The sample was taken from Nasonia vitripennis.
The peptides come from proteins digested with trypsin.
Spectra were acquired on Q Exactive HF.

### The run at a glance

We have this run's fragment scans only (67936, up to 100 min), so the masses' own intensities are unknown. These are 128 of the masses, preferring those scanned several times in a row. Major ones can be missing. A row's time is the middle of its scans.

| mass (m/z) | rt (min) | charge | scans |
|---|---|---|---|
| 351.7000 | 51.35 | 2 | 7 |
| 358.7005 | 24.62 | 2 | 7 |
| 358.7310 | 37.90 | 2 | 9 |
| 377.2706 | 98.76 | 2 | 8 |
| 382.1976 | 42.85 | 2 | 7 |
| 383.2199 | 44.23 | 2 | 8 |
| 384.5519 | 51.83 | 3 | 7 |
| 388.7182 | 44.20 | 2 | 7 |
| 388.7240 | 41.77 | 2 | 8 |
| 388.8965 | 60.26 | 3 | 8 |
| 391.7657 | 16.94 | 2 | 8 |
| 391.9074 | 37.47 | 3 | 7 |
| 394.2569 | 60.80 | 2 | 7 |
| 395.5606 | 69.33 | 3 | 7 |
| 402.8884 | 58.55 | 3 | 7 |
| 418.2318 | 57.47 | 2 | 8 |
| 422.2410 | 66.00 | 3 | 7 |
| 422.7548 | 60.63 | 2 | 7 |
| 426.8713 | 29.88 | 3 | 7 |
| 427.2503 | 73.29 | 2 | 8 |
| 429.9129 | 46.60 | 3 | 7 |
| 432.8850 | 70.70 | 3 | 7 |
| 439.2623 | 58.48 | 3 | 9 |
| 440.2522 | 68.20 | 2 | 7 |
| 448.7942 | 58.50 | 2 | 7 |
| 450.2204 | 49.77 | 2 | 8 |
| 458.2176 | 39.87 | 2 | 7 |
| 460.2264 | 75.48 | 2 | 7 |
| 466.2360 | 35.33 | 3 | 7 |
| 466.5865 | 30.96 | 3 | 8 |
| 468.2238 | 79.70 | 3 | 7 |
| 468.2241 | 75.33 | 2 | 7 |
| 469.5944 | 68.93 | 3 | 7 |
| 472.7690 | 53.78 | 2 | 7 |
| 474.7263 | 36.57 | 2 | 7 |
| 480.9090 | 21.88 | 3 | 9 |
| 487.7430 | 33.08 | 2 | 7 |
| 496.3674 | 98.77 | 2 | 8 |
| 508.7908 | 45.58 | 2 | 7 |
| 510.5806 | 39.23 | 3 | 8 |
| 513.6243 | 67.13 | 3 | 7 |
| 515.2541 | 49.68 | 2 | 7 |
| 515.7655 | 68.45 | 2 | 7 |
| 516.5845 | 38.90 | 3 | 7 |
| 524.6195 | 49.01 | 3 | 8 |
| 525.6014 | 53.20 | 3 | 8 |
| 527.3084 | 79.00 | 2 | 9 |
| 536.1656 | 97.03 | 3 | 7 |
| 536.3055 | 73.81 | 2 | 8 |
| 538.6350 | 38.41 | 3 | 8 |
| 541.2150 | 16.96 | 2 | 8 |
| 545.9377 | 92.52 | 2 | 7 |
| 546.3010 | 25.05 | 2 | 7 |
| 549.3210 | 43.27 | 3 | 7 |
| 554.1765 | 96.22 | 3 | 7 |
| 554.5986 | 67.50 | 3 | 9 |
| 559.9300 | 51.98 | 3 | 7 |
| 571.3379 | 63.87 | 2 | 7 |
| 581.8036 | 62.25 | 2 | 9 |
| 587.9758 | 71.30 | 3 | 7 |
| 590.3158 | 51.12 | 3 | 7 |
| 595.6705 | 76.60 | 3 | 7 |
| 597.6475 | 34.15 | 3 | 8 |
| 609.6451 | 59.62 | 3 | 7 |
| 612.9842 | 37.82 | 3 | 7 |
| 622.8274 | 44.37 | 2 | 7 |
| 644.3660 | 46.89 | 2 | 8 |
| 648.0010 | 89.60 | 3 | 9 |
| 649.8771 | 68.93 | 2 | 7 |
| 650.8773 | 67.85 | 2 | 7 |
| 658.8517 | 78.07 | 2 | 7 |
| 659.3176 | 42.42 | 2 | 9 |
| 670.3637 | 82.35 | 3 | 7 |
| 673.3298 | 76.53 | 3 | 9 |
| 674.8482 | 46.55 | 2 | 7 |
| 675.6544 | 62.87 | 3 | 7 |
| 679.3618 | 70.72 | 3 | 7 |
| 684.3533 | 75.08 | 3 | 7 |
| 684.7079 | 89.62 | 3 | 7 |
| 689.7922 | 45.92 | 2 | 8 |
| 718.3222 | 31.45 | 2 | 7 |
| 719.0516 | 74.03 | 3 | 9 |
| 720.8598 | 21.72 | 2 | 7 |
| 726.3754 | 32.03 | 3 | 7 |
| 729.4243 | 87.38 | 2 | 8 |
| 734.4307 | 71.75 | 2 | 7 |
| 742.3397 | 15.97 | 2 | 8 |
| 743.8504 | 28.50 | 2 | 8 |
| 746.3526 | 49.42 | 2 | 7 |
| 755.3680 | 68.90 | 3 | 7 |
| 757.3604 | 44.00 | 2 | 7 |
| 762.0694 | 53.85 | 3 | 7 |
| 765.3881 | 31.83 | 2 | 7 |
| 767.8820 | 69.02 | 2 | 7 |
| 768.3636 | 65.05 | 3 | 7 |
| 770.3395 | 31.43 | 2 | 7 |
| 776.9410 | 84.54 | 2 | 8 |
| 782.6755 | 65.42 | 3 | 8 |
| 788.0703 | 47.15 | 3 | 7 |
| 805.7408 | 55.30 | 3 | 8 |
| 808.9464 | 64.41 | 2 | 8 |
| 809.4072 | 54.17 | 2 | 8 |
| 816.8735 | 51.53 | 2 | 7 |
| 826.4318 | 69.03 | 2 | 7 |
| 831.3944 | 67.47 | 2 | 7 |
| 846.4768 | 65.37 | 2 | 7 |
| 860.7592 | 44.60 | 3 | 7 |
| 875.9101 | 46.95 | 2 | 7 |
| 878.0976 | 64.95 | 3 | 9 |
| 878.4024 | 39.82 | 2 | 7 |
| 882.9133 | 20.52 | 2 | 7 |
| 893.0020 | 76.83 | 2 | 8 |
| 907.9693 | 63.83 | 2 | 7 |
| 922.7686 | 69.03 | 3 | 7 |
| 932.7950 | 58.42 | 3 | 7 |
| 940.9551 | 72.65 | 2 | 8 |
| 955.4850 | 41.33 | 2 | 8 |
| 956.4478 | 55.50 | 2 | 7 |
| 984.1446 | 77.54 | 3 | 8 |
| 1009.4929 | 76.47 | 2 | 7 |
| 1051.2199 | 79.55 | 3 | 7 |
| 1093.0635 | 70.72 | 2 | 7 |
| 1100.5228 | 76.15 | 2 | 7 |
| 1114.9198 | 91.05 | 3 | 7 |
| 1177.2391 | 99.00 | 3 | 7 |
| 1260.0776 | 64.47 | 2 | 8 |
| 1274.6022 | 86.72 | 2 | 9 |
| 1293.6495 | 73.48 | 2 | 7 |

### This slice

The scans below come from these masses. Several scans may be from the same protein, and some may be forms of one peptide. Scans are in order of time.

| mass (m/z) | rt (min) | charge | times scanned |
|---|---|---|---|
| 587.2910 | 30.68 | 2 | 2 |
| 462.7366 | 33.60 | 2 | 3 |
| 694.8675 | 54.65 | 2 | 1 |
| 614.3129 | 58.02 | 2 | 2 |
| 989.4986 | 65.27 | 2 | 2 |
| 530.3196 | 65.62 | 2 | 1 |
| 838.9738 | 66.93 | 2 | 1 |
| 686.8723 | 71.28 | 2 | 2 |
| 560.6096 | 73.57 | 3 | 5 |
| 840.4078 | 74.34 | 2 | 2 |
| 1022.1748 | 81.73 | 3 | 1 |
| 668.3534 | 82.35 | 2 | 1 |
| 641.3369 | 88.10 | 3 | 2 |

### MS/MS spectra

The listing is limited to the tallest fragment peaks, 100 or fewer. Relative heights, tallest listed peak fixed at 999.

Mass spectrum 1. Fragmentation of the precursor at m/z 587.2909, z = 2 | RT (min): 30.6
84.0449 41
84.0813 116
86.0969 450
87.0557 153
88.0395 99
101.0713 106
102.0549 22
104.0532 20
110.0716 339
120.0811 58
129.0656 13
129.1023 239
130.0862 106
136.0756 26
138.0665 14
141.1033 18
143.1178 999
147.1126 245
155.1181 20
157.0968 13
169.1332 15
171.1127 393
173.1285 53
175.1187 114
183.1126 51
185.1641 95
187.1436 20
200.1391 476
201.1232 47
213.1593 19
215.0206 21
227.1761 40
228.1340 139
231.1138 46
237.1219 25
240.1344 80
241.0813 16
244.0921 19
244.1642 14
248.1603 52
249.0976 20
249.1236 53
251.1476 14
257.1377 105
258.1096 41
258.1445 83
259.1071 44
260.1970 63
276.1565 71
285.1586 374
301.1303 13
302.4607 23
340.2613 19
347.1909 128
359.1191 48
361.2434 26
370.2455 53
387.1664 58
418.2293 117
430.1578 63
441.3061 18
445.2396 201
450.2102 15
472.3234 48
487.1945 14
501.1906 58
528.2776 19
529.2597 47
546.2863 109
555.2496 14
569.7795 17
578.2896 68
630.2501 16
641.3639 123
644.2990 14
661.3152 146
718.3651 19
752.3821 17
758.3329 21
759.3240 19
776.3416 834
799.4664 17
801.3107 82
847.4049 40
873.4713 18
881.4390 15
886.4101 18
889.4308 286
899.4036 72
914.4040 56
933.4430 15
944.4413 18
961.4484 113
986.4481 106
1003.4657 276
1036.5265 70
Peak assignments: imm(E-H2O) 84.0449 | imm(K-NH3) 84.0813 | imm(L/I) 86.0969 | imm(N) 87.0557 | imm(D) 88.0395 | imm(Q) 101.0713 | imm(E) 102.0549 | y1-H2O 129.1023 | y1-NH3 130.0862 | a2 143.1178 | y1 147.1126 | b2 171.1127 | int IN-CO 200.1391 | int IN 228.1340 | int DQ 244.0921 | y2-H2O 258.1445 | y2 276.1565 | b3 285.1586 | y3 347.1909 | int DDQ 359.1191 | y4 418.2293 | int DDQA 430.1578 | y5-H2O 528.2776 | y5-NH3 529.2597 | y5 546.2863 | prec-H2O^2 578.2896 | y6-NH3 644.2990 | y6 661.3152 | y7-H2O 758.3329 | y7-NH3 759.3240 | y7 776.3416 | y8 889.4308 | y9-NH3 986.4481 | y9 1003.4657
Shortlist:
* GINIDDQAAEK (0.99)
Probably co-isolated: HFSDGEQIIK (2+), giving y2 260.1970 | b4 487.1945 | b7 801.3107 | b8 914.4040 | y9 1036.5265

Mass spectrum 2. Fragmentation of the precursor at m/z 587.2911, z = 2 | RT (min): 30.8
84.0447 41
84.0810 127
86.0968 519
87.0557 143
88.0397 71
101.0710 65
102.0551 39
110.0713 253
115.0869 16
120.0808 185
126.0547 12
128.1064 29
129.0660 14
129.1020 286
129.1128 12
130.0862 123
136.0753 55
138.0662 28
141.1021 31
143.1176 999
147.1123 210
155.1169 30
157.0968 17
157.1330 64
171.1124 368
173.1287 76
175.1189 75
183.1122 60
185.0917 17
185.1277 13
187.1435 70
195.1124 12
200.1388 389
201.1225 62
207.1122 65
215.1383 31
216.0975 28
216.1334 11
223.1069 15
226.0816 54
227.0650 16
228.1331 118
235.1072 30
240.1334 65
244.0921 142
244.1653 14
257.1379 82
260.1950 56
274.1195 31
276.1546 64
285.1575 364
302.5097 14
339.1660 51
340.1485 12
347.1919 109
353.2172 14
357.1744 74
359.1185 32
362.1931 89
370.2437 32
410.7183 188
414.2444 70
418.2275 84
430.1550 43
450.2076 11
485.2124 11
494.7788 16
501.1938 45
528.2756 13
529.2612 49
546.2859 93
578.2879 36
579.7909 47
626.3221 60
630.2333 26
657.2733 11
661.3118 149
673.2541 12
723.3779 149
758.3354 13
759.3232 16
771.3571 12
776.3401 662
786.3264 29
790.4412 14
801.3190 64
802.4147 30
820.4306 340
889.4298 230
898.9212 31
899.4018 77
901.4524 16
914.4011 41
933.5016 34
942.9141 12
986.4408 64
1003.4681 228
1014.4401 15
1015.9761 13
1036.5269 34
Same precursor as scan 1 and at about the same time. Recurring here: that scan's y2, y3, y4, y5, y6, y7, y8 and y9.
Peak assignments: imm(E-H2O) 84.0447 | imm(K-NH3) 84.0810 | imm(L/I) 86.0968 | imm(N) 87.0557 | imm(D) 88.0397 | imm(Q) 101.0710 | imm(E) 102.0551 | y1-H2O 129.1020 | y1-NH3 130.0862 | a2 143.1176 | y1 147.1123 | b2 171.1124 | int IN-CO 200.1388 | int DQ-CO 216.0975 | int IN 228.1331 | int DQ 244.0921 | y2 276.1546 | b3 285.1575 | y3 347.1919 | int DDQ 359.1185 | y4 418.2275 | int DDQA 430.1550 | y5-H2O 528.2756 | y5-NH3 529.2612 | y5 546.2859 | prec-H2O^2 578.2879 | y6 661.3118 | y7-H2O 758.3354 | y7 776.3401 | y8 889.4298 | y9-NH3 986.4408 | y9 1003.4681
Shortlist:
* GINIDDQAAEK (0.99)

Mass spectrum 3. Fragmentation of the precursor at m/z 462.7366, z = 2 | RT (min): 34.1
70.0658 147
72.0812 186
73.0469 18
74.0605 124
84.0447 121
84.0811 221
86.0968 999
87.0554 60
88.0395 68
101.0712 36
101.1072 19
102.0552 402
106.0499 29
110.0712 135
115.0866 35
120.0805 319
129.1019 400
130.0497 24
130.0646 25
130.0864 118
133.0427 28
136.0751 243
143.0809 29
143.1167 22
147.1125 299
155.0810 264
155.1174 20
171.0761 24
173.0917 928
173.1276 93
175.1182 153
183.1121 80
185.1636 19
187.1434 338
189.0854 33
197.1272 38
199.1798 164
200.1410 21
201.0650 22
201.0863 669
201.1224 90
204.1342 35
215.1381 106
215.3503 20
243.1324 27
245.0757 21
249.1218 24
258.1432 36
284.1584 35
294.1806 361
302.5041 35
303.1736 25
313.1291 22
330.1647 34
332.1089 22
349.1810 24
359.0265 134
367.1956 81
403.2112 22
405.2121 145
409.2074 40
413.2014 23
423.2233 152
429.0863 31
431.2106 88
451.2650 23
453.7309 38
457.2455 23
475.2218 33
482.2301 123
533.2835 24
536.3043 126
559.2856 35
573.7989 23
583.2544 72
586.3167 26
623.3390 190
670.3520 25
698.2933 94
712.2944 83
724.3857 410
Peak assignments: imm(T) 74.0605 | imm(E-H2O) 84.0447 | imm(K-NH3) 84.0811 | imm(L/I) 86.0968 | imm(K) 101.1072 | imm(E) 102.0552 | imm(F) 120.0805 | y1-H2O 129.1019 | y1-NH3 130.0864 | y1 147.1125 | int TS-H2O 171.0761 | a2 173.0917 | int SI-CO 173.1276 | int SI-H2O 183.1121 | int TS 189.0854 | b2 201.0863 | int SI 201.1224 | int IE-CO 215.1381 | int IE 243.1324 | y2 294.1806 | int SIE 330.1647 | y3-H2O 405.2121 | y3 423.2233 | int ETSI 431.2106 | prec-H2O^2 453.7309 | y4 536.3043 | y5 623.3390 | y6 724.3857
Shortlist:
* AETSIEFK (0.99)

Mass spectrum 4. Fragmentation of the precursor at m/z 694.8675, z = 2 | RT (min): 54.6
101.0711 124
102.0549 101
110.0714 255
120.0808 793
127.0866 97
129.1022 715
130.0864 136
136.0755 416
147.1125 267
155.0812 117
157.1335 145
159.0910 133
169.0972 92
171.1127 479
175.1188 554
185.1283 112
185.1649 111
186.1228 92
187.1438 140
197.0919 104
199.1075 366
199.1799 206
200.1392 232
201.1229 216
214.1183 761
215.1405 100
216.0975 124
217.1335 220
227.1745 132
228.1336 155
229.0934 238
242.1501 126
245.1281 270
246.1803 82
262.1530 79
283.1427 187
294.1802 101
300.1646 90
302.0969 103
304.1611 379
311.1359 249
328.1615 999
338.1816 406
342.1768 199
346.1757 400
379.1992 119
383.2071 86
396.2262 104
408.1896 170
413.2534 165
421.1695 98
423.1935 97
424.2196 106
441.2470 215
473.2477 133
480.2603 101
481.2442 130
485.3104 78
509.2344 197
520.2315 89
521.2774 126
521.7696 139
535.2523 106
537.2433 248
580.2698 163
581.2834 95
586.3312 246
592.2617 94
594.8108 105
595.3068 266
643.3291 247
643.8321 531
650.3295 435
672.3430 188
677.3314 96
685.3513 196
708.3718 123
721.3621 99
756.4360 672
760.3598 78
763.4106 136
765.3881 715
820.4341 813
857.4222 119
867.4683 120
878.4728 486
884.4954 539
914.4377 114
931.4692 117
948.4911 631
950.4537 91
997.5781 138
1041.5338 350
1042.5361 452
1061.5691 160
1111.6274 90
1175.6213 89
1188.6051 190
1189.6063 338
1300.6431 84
Peak assignments: imm(Q) 101.0711 | y1 175.1188 | a2 186.1228 | b2-NH3 197.0919 | b2 214.1183 | a3 300.1646 | b3-NH3 311.1359 | b3 328.1615 | int NNL 342.1768 | a4 413.2534 | b4-NH3 424.2196 | b4 441.2470 | y4-CH4SO 473.2477 | y4 537.2433 | y5-CH4SO 586.3312 | y5 650.3295 | y7-CH4SO 756.4360 | y6 763.4106 | y7 820.4341 | y8-CH4SO 884.4954 | y8-NH3 931.4692 | y8 948.4911 | y9-CH4SO 997.5781 | y9 1061.5691 | y10-CH4SO 1111.6274 | y10 1175.6213
Shortlist:
* VNNLQGILNTM[+15.9949]R (0.99)
Probably co-isolated: TPFYLGKFEER (2+), giving b2 199.1075 | y2 304.1611 | b3 346.1757 | y4 580.2698 | y5 708.3718 | y6 765.3881 | y7 878.4728 | y8 1041.5338 | y9 1188.6051

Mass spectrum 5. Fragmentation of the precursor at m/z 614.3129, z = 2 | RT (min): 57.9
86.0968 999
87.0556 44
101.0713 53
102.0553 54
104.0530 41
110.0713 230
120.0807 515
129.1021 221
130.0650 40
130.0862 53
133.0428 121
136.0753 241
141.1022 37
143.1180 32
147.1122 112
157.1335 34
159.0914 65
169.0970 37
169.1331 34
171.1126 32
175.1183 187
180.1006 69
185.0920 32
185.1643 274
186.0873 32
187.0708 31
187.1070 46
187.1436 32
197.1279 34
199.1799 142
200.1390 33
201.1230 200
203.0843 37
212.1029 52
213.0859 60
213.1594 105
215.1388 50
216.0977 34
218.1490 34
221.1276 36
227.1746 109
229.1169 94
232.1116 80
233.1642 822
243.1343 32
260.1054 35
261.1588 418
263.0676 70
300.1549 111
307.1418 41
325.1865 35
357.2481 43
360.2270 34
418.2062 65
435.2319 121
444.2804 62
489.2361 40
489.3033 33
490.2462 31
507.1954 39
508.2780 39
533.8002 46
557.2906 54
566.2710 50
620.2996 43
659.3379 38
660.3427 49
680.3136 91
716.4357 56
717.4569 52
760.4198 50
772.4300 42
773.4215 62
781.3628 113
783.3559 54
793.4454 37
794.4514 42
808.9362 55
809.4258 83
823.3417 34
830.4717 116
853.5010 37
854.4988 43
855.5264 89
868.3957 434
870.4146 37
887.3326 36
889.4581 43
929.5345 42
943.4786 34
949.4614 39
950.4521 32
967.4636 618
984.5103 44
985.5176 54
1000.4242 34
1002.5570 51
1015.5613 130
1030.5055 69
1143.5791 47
Peak assignments: imm(L/I) 86.0968 | imm(N) 87.0556 | imm(M) 104.0530 | imm(F) 120.0807 | imm(Y) 136.0753 | int VS-H2O 169.0970 | y1 175.1183 | int IV-CO 185.1643 | int VS 187.1070 | int IV 213.1594 | int TN 216.0977 | a2 233.1642 | b2 261.1588 | b3 360.2270 | y3-NH3 418.2062 | y3 435.2319 | y4 566.2710 | y5 680.3136 | y6 781.3628 | y7 868.3957 | y8-H2O 949.4614 | y8 967.4636
Shortlist:
* FIVSTNMPYR (0.99)
Probably co-isolated: ADLVNNLGTIAK (2+), giving y1 147.1122 | b2 187.0708 | y2 218.1490 | b3 300.1549 | y5 489.3033 | y8 830.4717 | y9 929.5345

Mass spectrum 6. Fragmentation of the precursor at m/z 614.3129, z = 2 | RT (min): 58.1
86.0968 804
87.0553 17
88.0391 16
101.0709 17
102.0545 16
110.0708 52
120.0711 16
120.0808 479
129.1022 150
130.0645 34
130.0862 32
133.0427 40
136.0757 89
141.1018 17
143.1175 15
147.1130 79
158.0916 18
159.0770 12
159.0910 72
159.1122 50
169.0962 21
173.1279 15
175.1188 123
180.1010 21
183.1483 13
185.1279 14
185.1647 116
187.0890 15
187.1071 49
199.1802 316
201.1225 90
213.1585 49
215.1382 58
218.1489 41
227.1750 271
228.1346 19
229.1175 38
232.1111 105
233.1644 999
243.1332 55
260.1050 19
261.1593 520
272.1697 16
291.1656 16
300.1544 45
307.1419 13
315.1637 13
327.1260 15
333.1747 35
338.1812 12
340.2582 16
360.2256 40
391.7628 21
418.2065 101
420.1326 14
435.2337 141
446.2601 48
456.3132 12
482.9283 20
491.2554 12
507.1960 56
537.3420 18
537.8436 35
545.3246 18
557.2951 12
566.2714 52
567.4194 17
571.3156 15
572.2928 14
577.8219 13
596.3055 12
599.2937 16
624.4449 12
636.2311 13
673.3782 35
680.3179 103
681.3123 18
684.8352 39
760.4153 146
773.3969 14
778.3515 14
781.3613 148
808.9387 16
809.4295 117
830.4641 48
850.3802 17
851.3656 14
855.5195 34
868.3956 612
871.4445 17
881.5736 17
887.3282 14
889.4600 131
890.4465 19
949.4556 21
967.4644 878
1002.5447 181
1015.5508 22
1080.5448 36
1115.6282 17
Same precursor as scan 5 and at about the same time. Recurring here: that scan's b3, y1, y3, y4, y5, y6, y7 and y8.
Peak assignments: imm(L/I) 86.0968 | imm(N) 87.0553 | imm(F) 120.0808 | imm(Y) 136.0757 | y1-NH3 158.0916 | int VS-CO 159.1122 | int VS-H2O 169.0962 | y1 175.1188 | int IV-CO 185.1647 | int VS 187.1071 | int IV 213.1585 | a2 233.1644 | b2 261.1593 | y2 338.1812 | b3 360.2256 | y3-NH3 418.2065 | y3 435.2337 | y4 566.2714 | y5 680.3179 | y6 781.3613 | y7-H2O 850.3802 | y7-NH3 851.3656 | y7 868.3956 | b8 890.4465 | y8-H2O 949.4556 | y8 967.4644 | y9 1080.5448
Shortlist:
* FIVSTNMPYR (0.99)
Probably co-isolated: ILLESGAVIDAK (2+), giving y1 147.1130 | y2 218.1489 | b2 227.1750 | y3 333.1747 | b3 340.2582 | y4 446.2601 | y5 545.3246 | y8 760.4153 | y9 889.4600 | y10 1002.5447 | y11 1115.6282

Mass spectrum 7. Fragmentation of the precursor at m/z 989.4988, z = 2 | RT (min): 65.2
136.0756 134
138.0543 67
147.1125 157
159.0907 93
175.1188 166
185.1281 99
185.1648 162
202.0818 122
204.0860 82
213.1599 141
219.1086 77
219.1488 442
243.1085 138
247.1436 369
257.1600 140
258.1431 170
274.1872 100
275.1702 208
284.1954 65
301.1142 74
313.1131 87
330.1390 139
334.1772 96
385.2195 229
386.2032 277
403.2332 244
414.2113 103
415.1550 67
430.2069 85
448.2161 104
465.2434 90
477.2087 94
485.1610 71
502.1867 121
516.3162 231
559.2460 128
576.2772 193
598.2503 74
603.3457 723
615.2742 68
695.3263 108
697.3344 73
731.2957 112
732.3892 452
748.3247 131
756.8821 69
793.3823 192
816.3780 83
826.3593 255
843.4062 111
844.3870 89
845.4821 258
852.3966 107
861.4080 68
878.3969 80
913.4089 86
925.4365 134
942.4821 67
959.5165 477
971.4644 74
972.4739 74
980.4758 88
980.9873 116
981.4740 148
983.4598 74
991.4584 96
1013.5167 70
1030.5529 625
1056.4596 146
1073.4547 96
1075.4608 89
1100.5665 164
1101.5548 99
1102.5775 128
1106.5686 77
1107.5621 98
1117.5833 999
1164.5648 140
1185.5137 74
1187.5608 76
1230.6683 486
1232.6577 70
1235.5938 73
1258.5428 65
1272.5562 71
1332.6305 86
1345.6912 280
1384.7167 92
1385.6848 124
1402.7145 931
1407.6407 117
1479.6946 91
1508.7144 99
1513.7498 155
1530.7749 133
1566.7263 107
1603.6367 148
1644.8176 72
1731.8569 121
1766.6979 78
Peak assignments: y1 147.1125 | int SN 202.0818 | a2 219.1488 | int NQ 243.1085 | b2 247.1436 | y2-H2O 257.1600 | y2-NH3 258.1431 | y2 275.1702 | int QGD 301.1142 | int SNQ 330.1390 | b3 334.1772 | y3-H2O 385.2195 | y3-NH3 386.2032 | y3 403.2332 | int NQGD 415.1550 | b4-H2O 430.2069 | b4 448.2161 | int FSNQ 477.2087 | y4 516.3162 | b5-NH3 559.2460 | b5 576.2772 | y5 603.3457 | b7-NH3 731.2957 | y6 732.3892 | b7 748.3247 | y14-H2O^2 756.8821 | b8-H2O 843.4062 | b8-NH3 844.3870 | b8 861.4080 | y8-NH3 942.4821 | y8 959.5165 | prec-NH3^2 980.9873 | y9-NH3 1013.5167 | y9 1030.5529 | y10-NH3 1100.5665 | y10 1117.5833 | y11 1230.6683 | y12 1345.6912 | y13-H2O 1384.7167 | y13-NH3 1385.6848 | y13 1402.7145 | y14-NH3 1513.7498 | y14 1530.7749 | y15 1644.8176 | y16 1731.8569
Shortlist:
* VFSNQGDLSANLESLQQK (0.99)

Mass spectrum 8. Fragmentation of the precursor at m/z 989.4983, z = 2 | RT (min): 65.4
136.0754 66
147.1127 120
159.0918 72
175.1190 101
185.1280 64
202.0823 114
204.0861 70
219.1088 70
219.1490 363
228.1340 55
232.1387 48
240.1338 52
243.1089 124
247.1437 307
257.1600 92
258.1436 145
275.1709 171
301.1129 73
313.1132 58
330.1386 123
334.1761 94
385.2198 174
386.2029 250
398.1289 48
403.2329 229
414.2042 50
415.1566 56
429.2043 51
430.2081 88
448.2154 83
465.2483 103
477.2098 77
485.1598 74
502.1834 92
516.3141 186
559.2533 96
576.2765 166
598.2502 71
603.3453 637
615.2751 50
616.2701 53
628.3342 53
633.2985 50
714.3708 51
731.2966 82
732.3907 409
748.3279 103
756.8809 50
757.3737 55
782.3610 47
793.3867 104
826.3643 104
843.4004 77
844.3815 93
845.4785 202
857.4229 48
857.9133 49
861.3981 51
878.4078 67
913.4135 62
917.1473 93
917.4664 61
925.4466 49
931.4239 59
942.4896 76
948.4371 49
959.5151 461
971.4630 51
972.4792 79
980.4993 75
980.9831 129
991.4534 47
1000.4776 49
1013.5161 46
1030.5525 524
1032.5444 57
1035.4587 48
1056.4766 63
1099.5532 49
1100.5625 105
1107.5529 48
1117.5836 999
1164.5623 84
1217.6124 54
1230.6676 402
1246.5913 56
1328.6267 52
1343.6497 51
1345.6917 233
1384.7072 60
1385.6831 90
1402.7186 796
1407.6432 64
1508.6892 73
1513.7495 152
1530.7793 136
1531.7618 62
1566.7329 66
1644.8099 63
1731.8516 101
The same precursor as scan 7 and at about the same time. The peaks in common include scan 7's y9, y10, y11, y12, y13, y14, y15 and y16.
Peak assignments: y1 147.1127 | int SN 202.0823 | a2 219.1490 | int NL 228.1340 | int NQ 243.1089 | b2 247.1437 | y2-H2O 257.1600 | y2-NH3 258.1436 | y2 275.1709 | int QGD 301.1129 | int SNQ 330.1386 | b3 334.1761 | y3-H2O 385.2198 | y3-NH3 386.2029 | y3 403.2329 | int NQGD 415.1566 | b4-H2O 430.2081 | b4 448.2154 | int FSNQ 477.2098 | y4 516.3141 | b5-NH3 559.2533 | b5 576.2765 | y5 603.3453 | b6-NH3 616.2701 | b6 633.2985 | y6-H2O 714.3708 | b7-NH3 731.2966 | y6 732.3907 | b7 748.3279 | y14-H2O^2 756.8809 | y14-NH3^2 757.3737 | b8-H2O 843.4004 | b8-NH3 844.3815 | y7 845.4785 | y16-H2O^2 857.4229 | y16-NH3^2 857.9133 | y8-NH3 942.4896 | b9 948.4371 | y8 959.5151 | prec-H2O^2 980.4993 | prec-NH3^2 980.9831 | y9-NH3 1013.5161 | y9 1030.5525 | y10-NH3 1100.5625 | y10 1117.5836 | y11 1230.6676 | y12 1345.6917 | y13-H2O 1384.7072 | y13-NH3 1385.6831 | y13 1402.7186 | y14-NH3 1513.7495 | y14 1530.7793 | y15 1644.8099 | y16 1731.8516
Shortlist:
* VFSNQGDLSANLESLQQK (0.99)

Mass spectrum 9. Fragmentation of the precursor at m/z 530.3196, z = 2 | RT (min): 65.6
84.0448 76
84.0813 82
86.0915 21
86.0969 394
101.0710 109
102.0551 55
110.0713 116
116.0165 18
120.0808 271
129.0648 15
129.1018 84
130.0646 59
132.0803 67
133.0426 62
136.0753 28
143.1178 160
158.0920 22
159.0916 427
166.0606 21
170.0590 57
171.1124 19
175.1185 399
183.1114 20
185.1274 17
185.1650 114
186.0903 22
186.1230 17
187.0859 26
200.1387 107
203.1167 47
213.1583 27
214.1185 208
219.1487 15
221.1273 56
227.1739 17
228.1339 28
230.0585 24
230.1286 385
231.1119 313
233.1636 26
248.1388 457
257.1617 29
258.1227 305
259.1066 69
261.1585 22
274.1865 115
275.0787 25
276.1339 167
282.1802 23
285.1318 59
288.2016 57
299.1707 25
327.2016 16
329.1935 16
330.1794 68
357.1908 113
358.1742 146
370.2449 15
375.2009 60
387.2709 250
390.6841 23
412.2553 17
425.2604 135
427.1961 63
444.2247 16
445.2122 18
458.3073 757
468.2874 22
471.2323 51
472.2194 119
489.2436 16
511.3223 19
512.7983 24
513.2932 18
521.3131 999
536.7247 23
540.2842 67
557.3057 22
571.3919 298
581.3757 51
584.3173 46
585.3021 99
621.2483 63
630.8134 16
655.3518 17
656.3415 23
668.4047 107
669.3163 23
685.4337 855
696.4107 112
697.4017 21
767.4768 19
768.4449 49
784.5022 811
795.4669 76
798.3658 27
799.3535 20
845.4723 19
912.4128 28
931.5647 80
Peak assignments: imm(Q-NH3) 84.0448 | imm(L/I) 86.0969 | a1 101.0710 | imm(F) 120.0808 | y1-NH3 158.0920 | y1 175.1185 | int IA 185.1274 | int LV-CO 185.1650 | int VN-CO 186.1230 | int NI-CO 200.1387 | int LV 213.1583 | int VN 214.1185 | int NI 228.1339 | a2 248.1388 | y2-NH3 257.1617 | b2-H2O 258.1227 | b2-NH3 259.1066 | y2 274.1865 | b2 276.1339 | int NIA 299.1707 | int VNI 327.2016 | b3-H2O 357.1908 | b3-NH3 358.1742 | y3-NH3 370.2449 | b3 375.2009 | y3 387.2709 | int NIAL 412.2553 | y4 458.3073 | b4-H2O 471.2323 | b4-NH3 472.2194 | b4 489.2436 | prec-H2O^2 521.3131 | y5 571.3919 | b5-H2O 584.3173 | b5-NH3 585.3021 | b6-H2O 655.3518 | b6-NH3 656.3415 | y6-NH3 668.4047 | y6 685.4337 | y7-NH3 767.4768 | b7-H2O 768.4449 | y7 784.5022 | y8 931.5647
Shortlist:
* QFVNIALVR (0.99)

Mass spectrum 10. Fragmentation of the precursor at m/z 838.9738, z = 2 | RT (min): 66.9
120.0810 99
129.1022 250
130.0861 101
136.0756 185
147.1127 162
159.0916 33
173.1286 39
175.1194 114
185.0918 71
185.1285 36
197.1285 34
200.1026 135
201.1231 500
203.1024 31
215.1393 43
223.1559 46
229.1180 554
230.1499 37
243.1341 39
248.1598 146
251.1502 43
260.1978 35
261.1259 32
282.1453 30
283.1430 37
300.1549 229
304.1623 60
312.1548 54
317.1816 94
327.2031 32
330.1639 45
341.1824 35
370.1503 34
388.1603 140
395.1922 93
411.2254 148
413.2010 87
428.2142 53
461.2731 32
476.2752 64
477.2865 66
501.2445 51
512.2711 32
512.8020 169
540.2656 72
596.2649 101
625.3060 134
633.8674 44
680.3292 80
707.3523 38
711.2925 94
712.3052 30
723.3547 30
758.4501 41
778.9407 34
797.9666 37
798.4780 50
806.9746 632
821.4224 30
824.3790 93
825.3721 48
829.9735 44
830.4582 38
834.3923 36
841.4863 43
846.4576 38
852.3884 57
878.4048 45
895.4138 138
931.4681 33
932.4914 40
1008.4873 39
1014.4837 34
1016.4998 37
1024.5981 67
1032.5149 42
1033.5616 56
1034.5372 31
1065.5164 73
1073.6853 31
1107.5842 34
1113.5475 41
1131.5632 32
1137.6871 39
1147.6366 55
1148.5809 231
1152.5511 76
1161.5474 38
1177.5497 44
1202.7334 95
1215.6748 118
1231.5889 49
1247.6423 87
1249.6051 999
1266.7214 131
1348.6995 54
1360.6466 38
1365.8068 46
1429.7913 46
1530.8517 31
Peak assignments: y1-H2O 129.1022 | y1-NH3 130.0861 | imm(Y) 136.0756 | y1 147.1127 | b2-CH4SO 197.1285 | y2-H2O 230.1499 | y2 248.1598 | b2 261.1259 | y3 411.2254 | b8^2 477.2865 | b9^2 512.8020 | y4 540.2656 | b11^2 633.8674 | y6-NH3 707.3523 | prec-CH4SO^2 806.9746 | prec-H2O^2 829.9735 | prec-NH3^2 830.4582 | b9 1024.5981 | y9-NH3 1033.5616 | b10-CH4SO 1073.6853 | b10 1137.6871 | y10 1147.6366 | b11-CH4SO 1202.7334 | b11 1266.7214 | b12 1429.7913 | b13 1530.8517
Shortlist:
* IM[+15.9949]IRPLVNALEYTK (0.99)

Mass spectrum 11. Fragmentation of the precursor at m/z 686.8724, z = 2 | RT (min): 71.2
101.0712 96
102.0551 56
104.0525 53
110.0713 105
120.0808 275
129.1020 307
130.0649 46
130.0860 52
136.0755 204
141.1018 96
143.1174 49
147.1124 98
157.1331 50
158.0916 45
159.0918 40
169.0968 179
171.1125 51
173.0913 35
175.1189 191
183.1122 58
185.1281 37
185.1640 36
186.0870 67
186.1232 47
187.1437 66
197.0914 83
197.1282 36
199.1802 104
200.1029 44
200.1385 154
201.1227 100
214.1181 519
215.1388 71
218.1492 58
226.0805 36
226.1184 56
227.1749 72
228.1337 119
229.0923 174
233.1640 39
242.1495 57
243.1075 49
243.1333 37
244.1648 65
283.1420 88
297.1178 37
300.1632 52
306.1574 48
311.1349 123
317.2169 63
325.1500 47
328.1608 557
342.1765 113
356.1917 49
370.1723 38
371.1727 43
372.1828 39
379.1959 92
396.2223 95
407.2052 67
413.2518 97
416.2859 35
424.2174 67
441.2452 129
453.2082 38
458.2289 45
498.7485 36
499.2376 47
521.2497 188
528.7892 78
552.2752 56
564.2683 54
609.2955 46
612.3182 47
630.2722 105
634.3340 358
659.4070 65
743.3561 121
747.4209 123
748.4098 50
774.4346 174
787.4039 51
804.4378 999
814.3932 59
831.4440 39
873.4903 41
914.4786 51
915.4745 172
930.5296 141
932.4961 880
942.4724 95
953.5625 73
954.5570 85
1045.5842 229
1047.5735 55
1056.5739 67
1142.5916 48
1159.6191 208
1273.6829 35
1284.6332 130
Compared with scan 4, this peptide measures about 15.99 Da lighter. Recurring here: scan 4's b2, b3, b4 and y1. Moved by the same mass: that scan's y4 to 521.2497, y5 to 634.3340, y6 to 747.4209, y7 to 804.4378, y8 to 932.4961.
Peak assignments: imm(Q) 101.0712 | imm(M) 104.0525 | int GI-CO 143.1174 | y1-NH3 158.0916 | int GI 171.1125 | y1 175.1189 | int QG 186.0870 | a2 186.1232 | b2-NH3 197.0914 | int IL-CO 199.1802 | int NL-CO 200.1385 | b2 214.1181 | int IL 227.1749 | int NL 228.1337 | int NN 229.0923 | int LQ 242.1495 | a3 300.1632 | y2 306.1574 | b3-NH3 311.1349 | b3 328.1608 | int NNL 342.1765 | int NLQ 356.1917 | y3 407.2052 | a4 413.2518 | b4-NH3 424.2174 | b4 441.2452 | y4 521.2497 | b5-NH3 552.2752 | b6-NH3 609.2955 | y5 634.3340 | y6 747.4209 | y7-NH3 787.4039 | y7 804.4378 | y8-H2O 914.4786 | y8-NH3 915.4745 | y8 932.4961 | y9 1045.5842 | y10-NH3 1142.5916 | y10 1159.6191
Shortlist:
* VNNLQGILNTMR (0.99)
Probably co-isolated: MPC[+57.0215]LQIAQNAGVDGSVVVAK (3+), giving y1 147.1124 | y2 218.1492 | y3 317.2169 | y4 416.2859 | b5 630.2722 | y7 659.4070 | b6 743.3561 | y8 774.4346 | b7 814.3932 | y10 930.5296

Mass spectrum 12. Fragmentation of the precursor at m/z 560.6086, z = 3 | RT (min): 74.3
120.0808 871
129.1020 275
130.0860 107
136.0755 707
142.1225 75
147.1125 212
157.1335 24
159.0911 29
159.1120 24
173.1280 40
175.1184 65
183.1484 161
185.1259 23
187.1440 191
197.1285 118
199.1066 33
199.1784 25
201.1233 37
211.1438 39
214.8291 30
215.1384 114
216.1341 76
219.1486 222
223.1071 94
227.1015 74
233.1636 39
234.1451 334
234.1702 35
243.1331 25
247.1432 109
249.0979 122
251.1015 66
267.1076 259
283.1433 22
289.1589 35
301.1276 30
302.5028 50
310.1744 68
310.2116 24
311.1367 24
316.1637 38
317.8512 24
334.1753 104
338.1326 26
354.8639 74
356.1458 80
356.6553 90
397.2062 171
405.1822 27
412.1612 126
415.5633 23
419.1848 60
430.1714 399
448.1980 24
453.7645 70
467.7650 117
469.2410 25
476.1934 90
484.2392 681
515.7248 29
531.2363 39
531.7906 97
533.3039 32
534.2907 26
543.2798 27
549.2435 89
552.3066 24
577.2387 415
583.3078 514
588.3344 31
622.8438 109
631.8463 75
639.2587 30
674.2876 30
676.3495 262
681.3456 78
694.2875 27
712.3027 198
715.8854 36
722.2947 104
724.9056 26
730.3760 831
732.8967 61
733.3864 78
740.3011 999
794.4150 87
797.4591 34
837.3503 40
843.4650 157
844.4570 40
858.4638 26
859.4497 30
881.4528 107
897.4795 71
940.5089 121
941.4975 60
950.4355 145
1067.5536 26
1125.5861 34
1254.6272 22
Peak assignments: imm(F) 120.0808 | y1-H2O 129.1020 | y1-NH3 130.0860 | imm(Y) 136.0755 | y1 147.1125 | int PL-CO 183.1484 | y3^2 199.1066 | int PL 211.1438 | y2-H2O 216.1341 | int FV-CO 219.1486 | int SY-CO 223.1071 | y2 234.1451 | int FV 247.1432 | b2-H2O 249.0979 | int SY 251.1015 | b2 267.1076 | int YF-CO 283.1433 | int HY 301.1276 | int YF 311.1367 | int FVS-H2O 316.1637 | int FVS 334.1753 | int SYS 338.1326 | y3 397.2062 | b3-H2O 412.1612 | b6^2 419.1848 | b3 430.1714 | int HYF 448.1980 | y4 484.2392 | y9-H2O^2 543.2798 | a4 549.2435 | b4 577.2387 | y5 583.3078 | a5 712.3027 | b5-H2O 722.2947 | y6 730.3760 | b5 740.3011 | b6 837.3503 | y7 843.4650 | y8 940.5089 | b7 950.4355
Shortlist:
* EHYFYPLFVSYSK (0.99)

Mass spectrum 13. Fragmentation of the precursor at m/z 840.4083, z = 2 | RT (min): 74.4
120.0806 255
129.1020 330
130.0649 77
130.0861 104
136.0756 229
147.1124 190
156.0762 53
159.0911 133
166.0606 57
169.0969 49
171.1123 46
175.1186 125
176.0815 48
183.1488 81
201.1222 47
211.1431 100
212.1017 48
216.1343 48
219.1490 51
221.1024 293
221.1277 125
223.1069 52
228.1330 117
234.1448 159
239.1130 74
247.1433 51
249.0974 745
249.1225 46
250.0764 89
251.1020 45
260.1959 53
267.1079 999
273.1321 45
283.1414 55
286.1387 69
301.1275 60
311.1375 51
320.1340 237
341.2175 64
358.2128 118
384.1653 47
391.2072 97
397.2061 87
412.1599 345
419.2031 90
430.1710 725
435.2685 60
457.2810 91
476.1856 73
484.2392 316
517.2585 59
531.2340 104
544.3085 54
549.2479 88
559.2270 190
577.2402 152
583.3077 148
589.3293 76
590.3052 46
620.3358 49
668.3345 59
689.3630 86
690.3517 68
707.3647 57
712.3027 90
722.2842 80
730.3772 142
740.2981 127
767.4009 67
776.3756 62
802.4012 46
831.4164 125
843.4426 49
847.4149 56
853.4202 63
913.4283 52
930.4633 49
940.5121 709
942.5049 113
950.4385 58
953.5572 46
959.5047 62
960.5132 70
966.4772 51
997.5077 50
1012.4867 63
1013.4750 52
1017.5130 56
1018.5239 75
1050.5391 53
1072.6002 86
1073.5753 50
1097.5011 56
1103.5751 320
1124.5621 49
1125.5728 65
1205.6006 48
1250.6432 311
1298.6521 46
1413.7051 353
Same neutral mass as scan 12, at another charge and at about the same time. The peaks in common include that scan's b7, y1, y2, y3, y4, y5, y6 and y8.
Peak assignments: imm(F) 120.0806 | y1-H2O 129.1020 | y1-NH3 130.0861 | imm(Y) 136.0756 | y1 147.1124 | int PL-CO 183.1488 | int PL 211.1431 | y2-H2O 216.1343 | int FV-CO 219.1490 | int SY-CO 223.1069 | y2 234.1448 | a2 239.1130 | int FV 247.1433 | b2-H2O 249.0974 | int SY 251.1020 | b2 267.1079 | int HY-CO 273.1321 | int YF-CO 283.1414 | int HY 301.1275 | int YF 311.1375 | int PLF 358.2128 | y3 397.2061 | b3-H2O 412.1599 | b3 430.1710 | int PLFV 457.2810 | y4 484.2392 | int PLFVS 544.3085 | a4 549.2479 | b4-H2O 559.2270 | b4 577.2402 | y5 583.3077 | a5 712.3027 | y6 730.3772 | b5 740.2981 | y8 940.5121 | b7 950.4385 | b8 1097.5011 | y9 1103.5751 | y10 1250.6432 | y11 1413.7051
Shortlist:
* EHYFYPLFVSYSK (0.99)

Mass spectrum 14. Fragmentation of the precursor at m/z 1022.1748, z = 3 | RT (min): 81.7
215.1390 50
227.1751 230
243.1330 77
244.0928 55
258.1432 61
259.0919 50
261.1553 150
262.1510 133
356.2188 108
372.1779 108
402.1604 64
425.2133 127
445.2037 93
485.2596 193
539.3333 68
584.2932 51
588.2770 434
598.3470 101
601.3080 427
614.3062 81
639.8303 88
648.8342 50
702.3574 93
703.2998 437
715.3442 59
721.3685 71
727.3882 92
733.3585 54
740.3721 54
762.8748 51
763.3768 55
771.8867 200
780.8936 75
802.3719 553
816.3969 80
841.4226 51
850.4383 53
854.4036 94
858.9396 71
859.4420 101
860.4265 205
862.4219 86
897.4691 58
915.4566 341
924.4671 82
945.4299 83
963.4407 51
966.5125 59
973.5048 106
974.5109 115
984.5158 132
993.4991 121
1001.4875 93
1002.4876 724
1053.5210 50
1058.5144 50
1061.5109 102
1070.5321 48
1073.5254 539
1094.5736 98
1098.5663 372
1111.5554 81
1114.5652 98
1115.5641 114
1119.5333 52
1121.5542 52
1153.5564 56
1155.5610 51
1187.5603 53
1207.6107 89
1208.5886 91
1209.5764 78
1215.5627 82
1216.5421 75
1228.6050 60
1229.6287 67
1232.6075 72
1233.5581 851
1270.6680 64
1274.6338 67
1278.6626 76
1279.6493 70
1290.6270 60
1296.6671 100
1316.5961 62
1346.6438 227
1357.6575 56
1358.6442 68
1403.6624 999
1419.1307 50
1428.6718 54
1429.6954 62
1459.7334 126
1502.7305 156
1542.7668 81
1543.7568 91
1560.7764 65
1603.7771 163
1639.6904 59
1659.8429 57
Peak assignments: int LE-CO 215.1390 | b2 227.1751 | int LE 243.1330 | int EN 244.0928 | int EK 258.1432 | int EE 259.0919 | y2 262.1510 | b3 356.2188 | int LEE 372.1779 | y3 425.2133 | b4 485.2596 | y4 588.2770 | b5 598.3470 | b11-H2O^2 639.8303 | b11^2 648.8342 | y5 703.2998 | b12-H2O^2 721.3685 | b6 727.3882 | b13-H2O^2 771.8867 | b13^2 780.8936 | y6 802.3719 | b15^2 858.9396 | b15^2+i 859.4420 | y7 915.4566 | b8-H2O 966.5125 | b8 984.5158 | y8 1002.4876 | y9 1073.5254 | b9 1098.5663 | y10 1233.5581 | b11-H2O 1278.6626 | b11-NH3 1279.6493 | b11 1296.6671 | y11 1346.6438 | y12 1403.6624 | b12 1459.7334 | y13 1502.7305 | b13-H2O 1542.7668 | b13-NH3 1543.7568 | b13 1560.7764 | y14 1603.7771 | b14 1659.8429
Shortlist:
* ILEEIEKENPTYTVGLC[+57.0215]ASLVDYYSR as its M+2 isotope (0.99)

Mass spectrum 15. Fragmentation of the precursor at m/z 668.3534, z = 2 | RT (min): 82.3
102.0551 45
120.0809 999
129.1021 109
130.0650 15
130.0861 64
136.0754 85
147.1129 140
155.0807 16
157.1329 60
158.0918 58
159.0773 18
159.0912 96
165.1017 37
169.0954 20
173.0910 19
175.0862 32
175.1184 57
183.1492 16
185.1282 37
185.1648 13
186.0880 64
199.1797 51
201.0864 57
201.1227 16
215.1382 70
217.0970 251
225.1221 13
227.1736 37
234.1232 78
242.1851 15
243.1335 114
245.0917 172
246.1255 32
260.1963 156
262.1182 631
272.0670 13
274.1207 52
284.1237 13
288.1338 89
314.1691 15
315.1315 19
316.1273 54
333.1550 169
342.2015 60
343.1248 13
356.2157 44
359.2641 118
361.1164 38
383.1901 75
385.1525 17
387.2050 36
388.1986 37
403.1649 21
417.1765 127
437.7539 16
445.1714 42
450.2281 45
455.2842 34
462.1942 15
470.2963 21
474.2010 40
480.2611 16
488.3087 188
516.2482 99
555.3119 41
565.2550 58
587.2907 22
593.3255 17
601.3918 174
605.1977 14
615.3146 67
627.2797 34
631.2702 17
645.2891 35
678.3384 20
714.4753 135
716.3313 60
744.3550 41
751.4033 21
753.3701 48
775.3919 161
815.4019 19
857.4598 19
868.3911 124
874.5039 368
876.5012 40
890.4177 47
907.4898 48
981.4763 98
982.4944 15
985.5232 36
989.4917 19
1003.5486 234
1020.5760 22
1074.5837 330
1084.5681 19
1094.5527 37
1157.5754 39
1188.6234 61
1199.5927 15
Peak assignments: imm(E) 102.0551 | imm(F) 120.0809 | y1-H2O 129.1021 | y1-NH3 130.0861 | y1 147.1129 | int NA-CO 158.0918 | int AE-CO 173.0910 | int NA 186.0880 | int II-CO 199.1797 | int AE 201.0864 | int IE-CO 215.1382 | int IE-H2O 225.1221 | int II 227.1736 | a2 234.1232 | y2-H2O 242.1851 | int IE 243.1335 | b2-NH3 245.0917 | int C[+57.0215]I-CO 246.1255 | y2 260.1963 | b2 262.1182 | int C[+57.0215]I 274.1207 | int NAE 315.1315 | b3-NH3 316.1273 | b3 333.1550 | int IEV 342.2015 | int IIE 356.2157 | y3 359.2641 | int AEC[+57.0215] 361.1164 | int EC[+57.0215]I-H2O 385.1525 | int C[+57.0215]II 387.2050 | int EC[+57.0215]I 403.1649 | y7^2 437.7539 | b4-NH3 445.1714 | int IIEV 455.2842 | b4 462.1942 | y4-H2O 470.2963 | int AEC[+57.0215]I 474.2010 | y4 488.3087 | int EC[+57.0215]II 516.2482 | y5 601.3918 | b5-NH3 605.1977 | y6 714.4753 | y7 874.5039 | y8 1003.5486 | y9 1074.5837 | y10 1188.6234
Shortlist:
* FNAEC[+57.0215]IIEVLK (0.99)

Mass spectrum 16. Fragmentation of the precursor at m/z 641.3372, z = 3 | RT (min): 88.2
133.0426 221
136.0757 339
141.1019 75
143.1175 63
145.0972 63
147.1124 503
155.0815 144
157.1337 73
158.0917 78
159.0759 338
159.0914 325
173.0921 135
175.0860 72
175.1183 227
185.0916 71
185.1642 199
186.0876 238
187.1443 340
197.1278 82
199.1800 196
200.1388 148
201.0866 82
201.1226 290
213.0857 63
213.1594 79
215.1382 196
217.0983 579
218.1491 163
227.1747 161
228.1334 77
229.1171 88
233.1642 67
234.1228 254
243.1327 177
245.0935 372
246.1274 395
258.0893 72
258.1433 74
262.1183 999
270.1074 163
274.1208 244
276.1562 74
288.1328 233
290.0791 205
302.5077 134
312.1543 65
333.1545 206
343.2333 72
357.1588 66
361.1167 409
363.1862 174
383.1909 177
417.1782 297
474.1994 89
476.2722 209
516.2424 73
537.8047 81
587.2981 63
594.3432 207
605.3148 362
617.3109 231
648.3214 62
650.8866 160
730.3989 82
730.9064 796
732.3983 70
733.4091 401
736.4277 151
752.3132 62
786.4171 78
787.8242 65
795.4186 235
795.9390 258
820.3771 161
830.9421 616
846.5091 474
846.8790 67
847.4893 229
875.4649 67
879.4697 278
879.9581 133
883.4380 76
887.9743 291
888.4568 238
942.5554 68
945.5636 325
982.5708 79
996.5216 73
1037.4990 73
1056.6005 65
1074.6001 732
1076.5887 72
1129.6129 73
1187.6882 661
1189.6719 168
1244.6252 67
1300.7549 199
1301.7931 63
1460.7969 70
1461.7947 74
Relative to scan 15, this peptide measures about 586.30 Da heavier. Recurring here: that scan's b2, b3 and y1. Shifted by that mass: scan 15's y3 to 945.5636 (y8 here), y4 to 1074.6001 (y9 here), y5 to 1187.6882 (y10 here), y6 to 1300.7549 (y11 here), y7 to 1460.7969 (y12 here).
Peak assignments: imm(C(cam)) 133.0426 | y1 147.1124 | int NA-CO 158.0917 | y3-H2O^2 173.0921 | int VL-CO 185.1642 | int NA 186.0876 | int II-CO 199.1800 | int AE 201.0866 | int LS 201.1226 | int VL 213.1594 | int IE-CO 215.1382 | int II 227.1747 | int EV 229.1171 | a2 234.1228 | int IE 243.1327 | b2-NH3 245.0935 | int C[+57.0215]I-CO 246.1274 | y2-H2O 258.1433 | b2 262.1183 | int C[+57.0215]I 274.1208 | y2 276.1562 | int EC[+57.0215] 290.0791 | b3 333.1545 | int AEC[+57.0215] 361.1167 | y3 363.1862 | int AEC[+57.0215]I 474.1994 | y4 476.2722 | y9^2 537.8047 | y5-H2O 587.2981 | y10^2 594.3432 | y5 605.3148 | y11^2 650.8866 | y12^2 730.9064 | y6 733.4091 | y13-H2O^2 786.4171 | y13^2 795.4186 | y14^2 830.9421 | y15^2 887.9743 | b15^2 888.4568 | y8 945.5636 | y9-H2O 1056.6005 | y9 1074.6001 | y10 1187.6882 | y11 1300.7549 | y12 1460.7969 | y12+i 1461.7947
Shortlist:
* FNAEC[+57.0215]IIEVLKELSEK (0.99)

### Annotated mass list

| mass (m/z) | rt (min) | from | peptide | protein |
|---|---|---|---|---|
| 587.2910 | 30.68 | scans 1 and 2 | GINIDDQAAEK | Leucine-rich PPR motif-containing protein, mitochondrial (A0A7M7LV84) |
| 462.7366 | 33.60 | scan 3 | AETSIEFK | Leucine-rich PPR motif-containing protein, mitochondrial (A0A7M7LV84) |
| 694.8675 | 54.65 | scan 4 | VNNLQGILNTM[+15.9949]R | Leucine-rich PPR motif-containing protein, mitochondrial (A0A7M7LV84) |
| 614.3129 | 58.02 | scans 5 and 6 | FIVSTNMPYR | Leucine-rich PPR motif-containing protein, mitochondrial (A0A7M7LV84) |
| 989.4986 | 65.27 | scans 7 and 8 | VFSNQGDLSANLESLQQK | Leucine-rich PPR motif-containing protein, mitochondrial (A0A7M7LV84) |
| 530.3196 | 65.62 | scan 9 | QFVNIALVR | Leucine-rich PPR motif-containing protein, mitochondrial (A0A7M7LV84) |
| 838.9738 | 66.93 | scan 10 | IM[+15.9949]IRPLVNALEYTK | Leucine-rich PPR motif-containing protein, mitochondrial (A0A7M7LV84) |
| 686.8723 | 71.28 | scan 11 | VNNLQGILNTMR | Leucine-rich PPR motif-containing protein, mitochondrial (A0A7M7LV84) |
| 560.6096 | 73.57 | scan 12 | EHYFYPLFVSYSK | Leucine-rich PPR motif-containing protein, mitochondrial (A0A7M7LV84) |
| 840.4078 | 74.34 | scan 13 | EHYFYPLFVSYSK | Leucine-rich PPR motif-containing protein, mitochondrial (A0A7M7LV84) |
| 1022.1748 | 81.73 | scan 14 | ILEEIEKENPTYTVGLC[+57.0215]ASLVDYYSR as its M+2 isotope | Leucine-rich PPR motif-containing protein, mitochondrial (A0A7M7LV84) |
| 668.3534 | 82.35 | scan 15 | FNAEC[+57.0215]IIEVLK | Leucine-rich PPR motif-containing protein, mitochondrial (A0A7M7LV84) |
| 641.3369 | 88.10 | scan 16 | FNAEC[+57.0215]IIEVLKELSEK | Leucine-rich PPR motif-containing protein, mitochondrial (A0A7M7LV84) |

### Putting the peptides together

- Scans 1, 2, 3, 4, 5, 6, 7, 8, 9, 10, 11, 12, 13, 14, 15 and 16: 11 peptides of Leucine-rich PPR motif-containing protein, mitochondrial (A0A7M7LV84). These scans cover residues 428-452, 516-525, 528-541, 577-585, 593-619, 657-682 and 701-726 of its 1339 residues.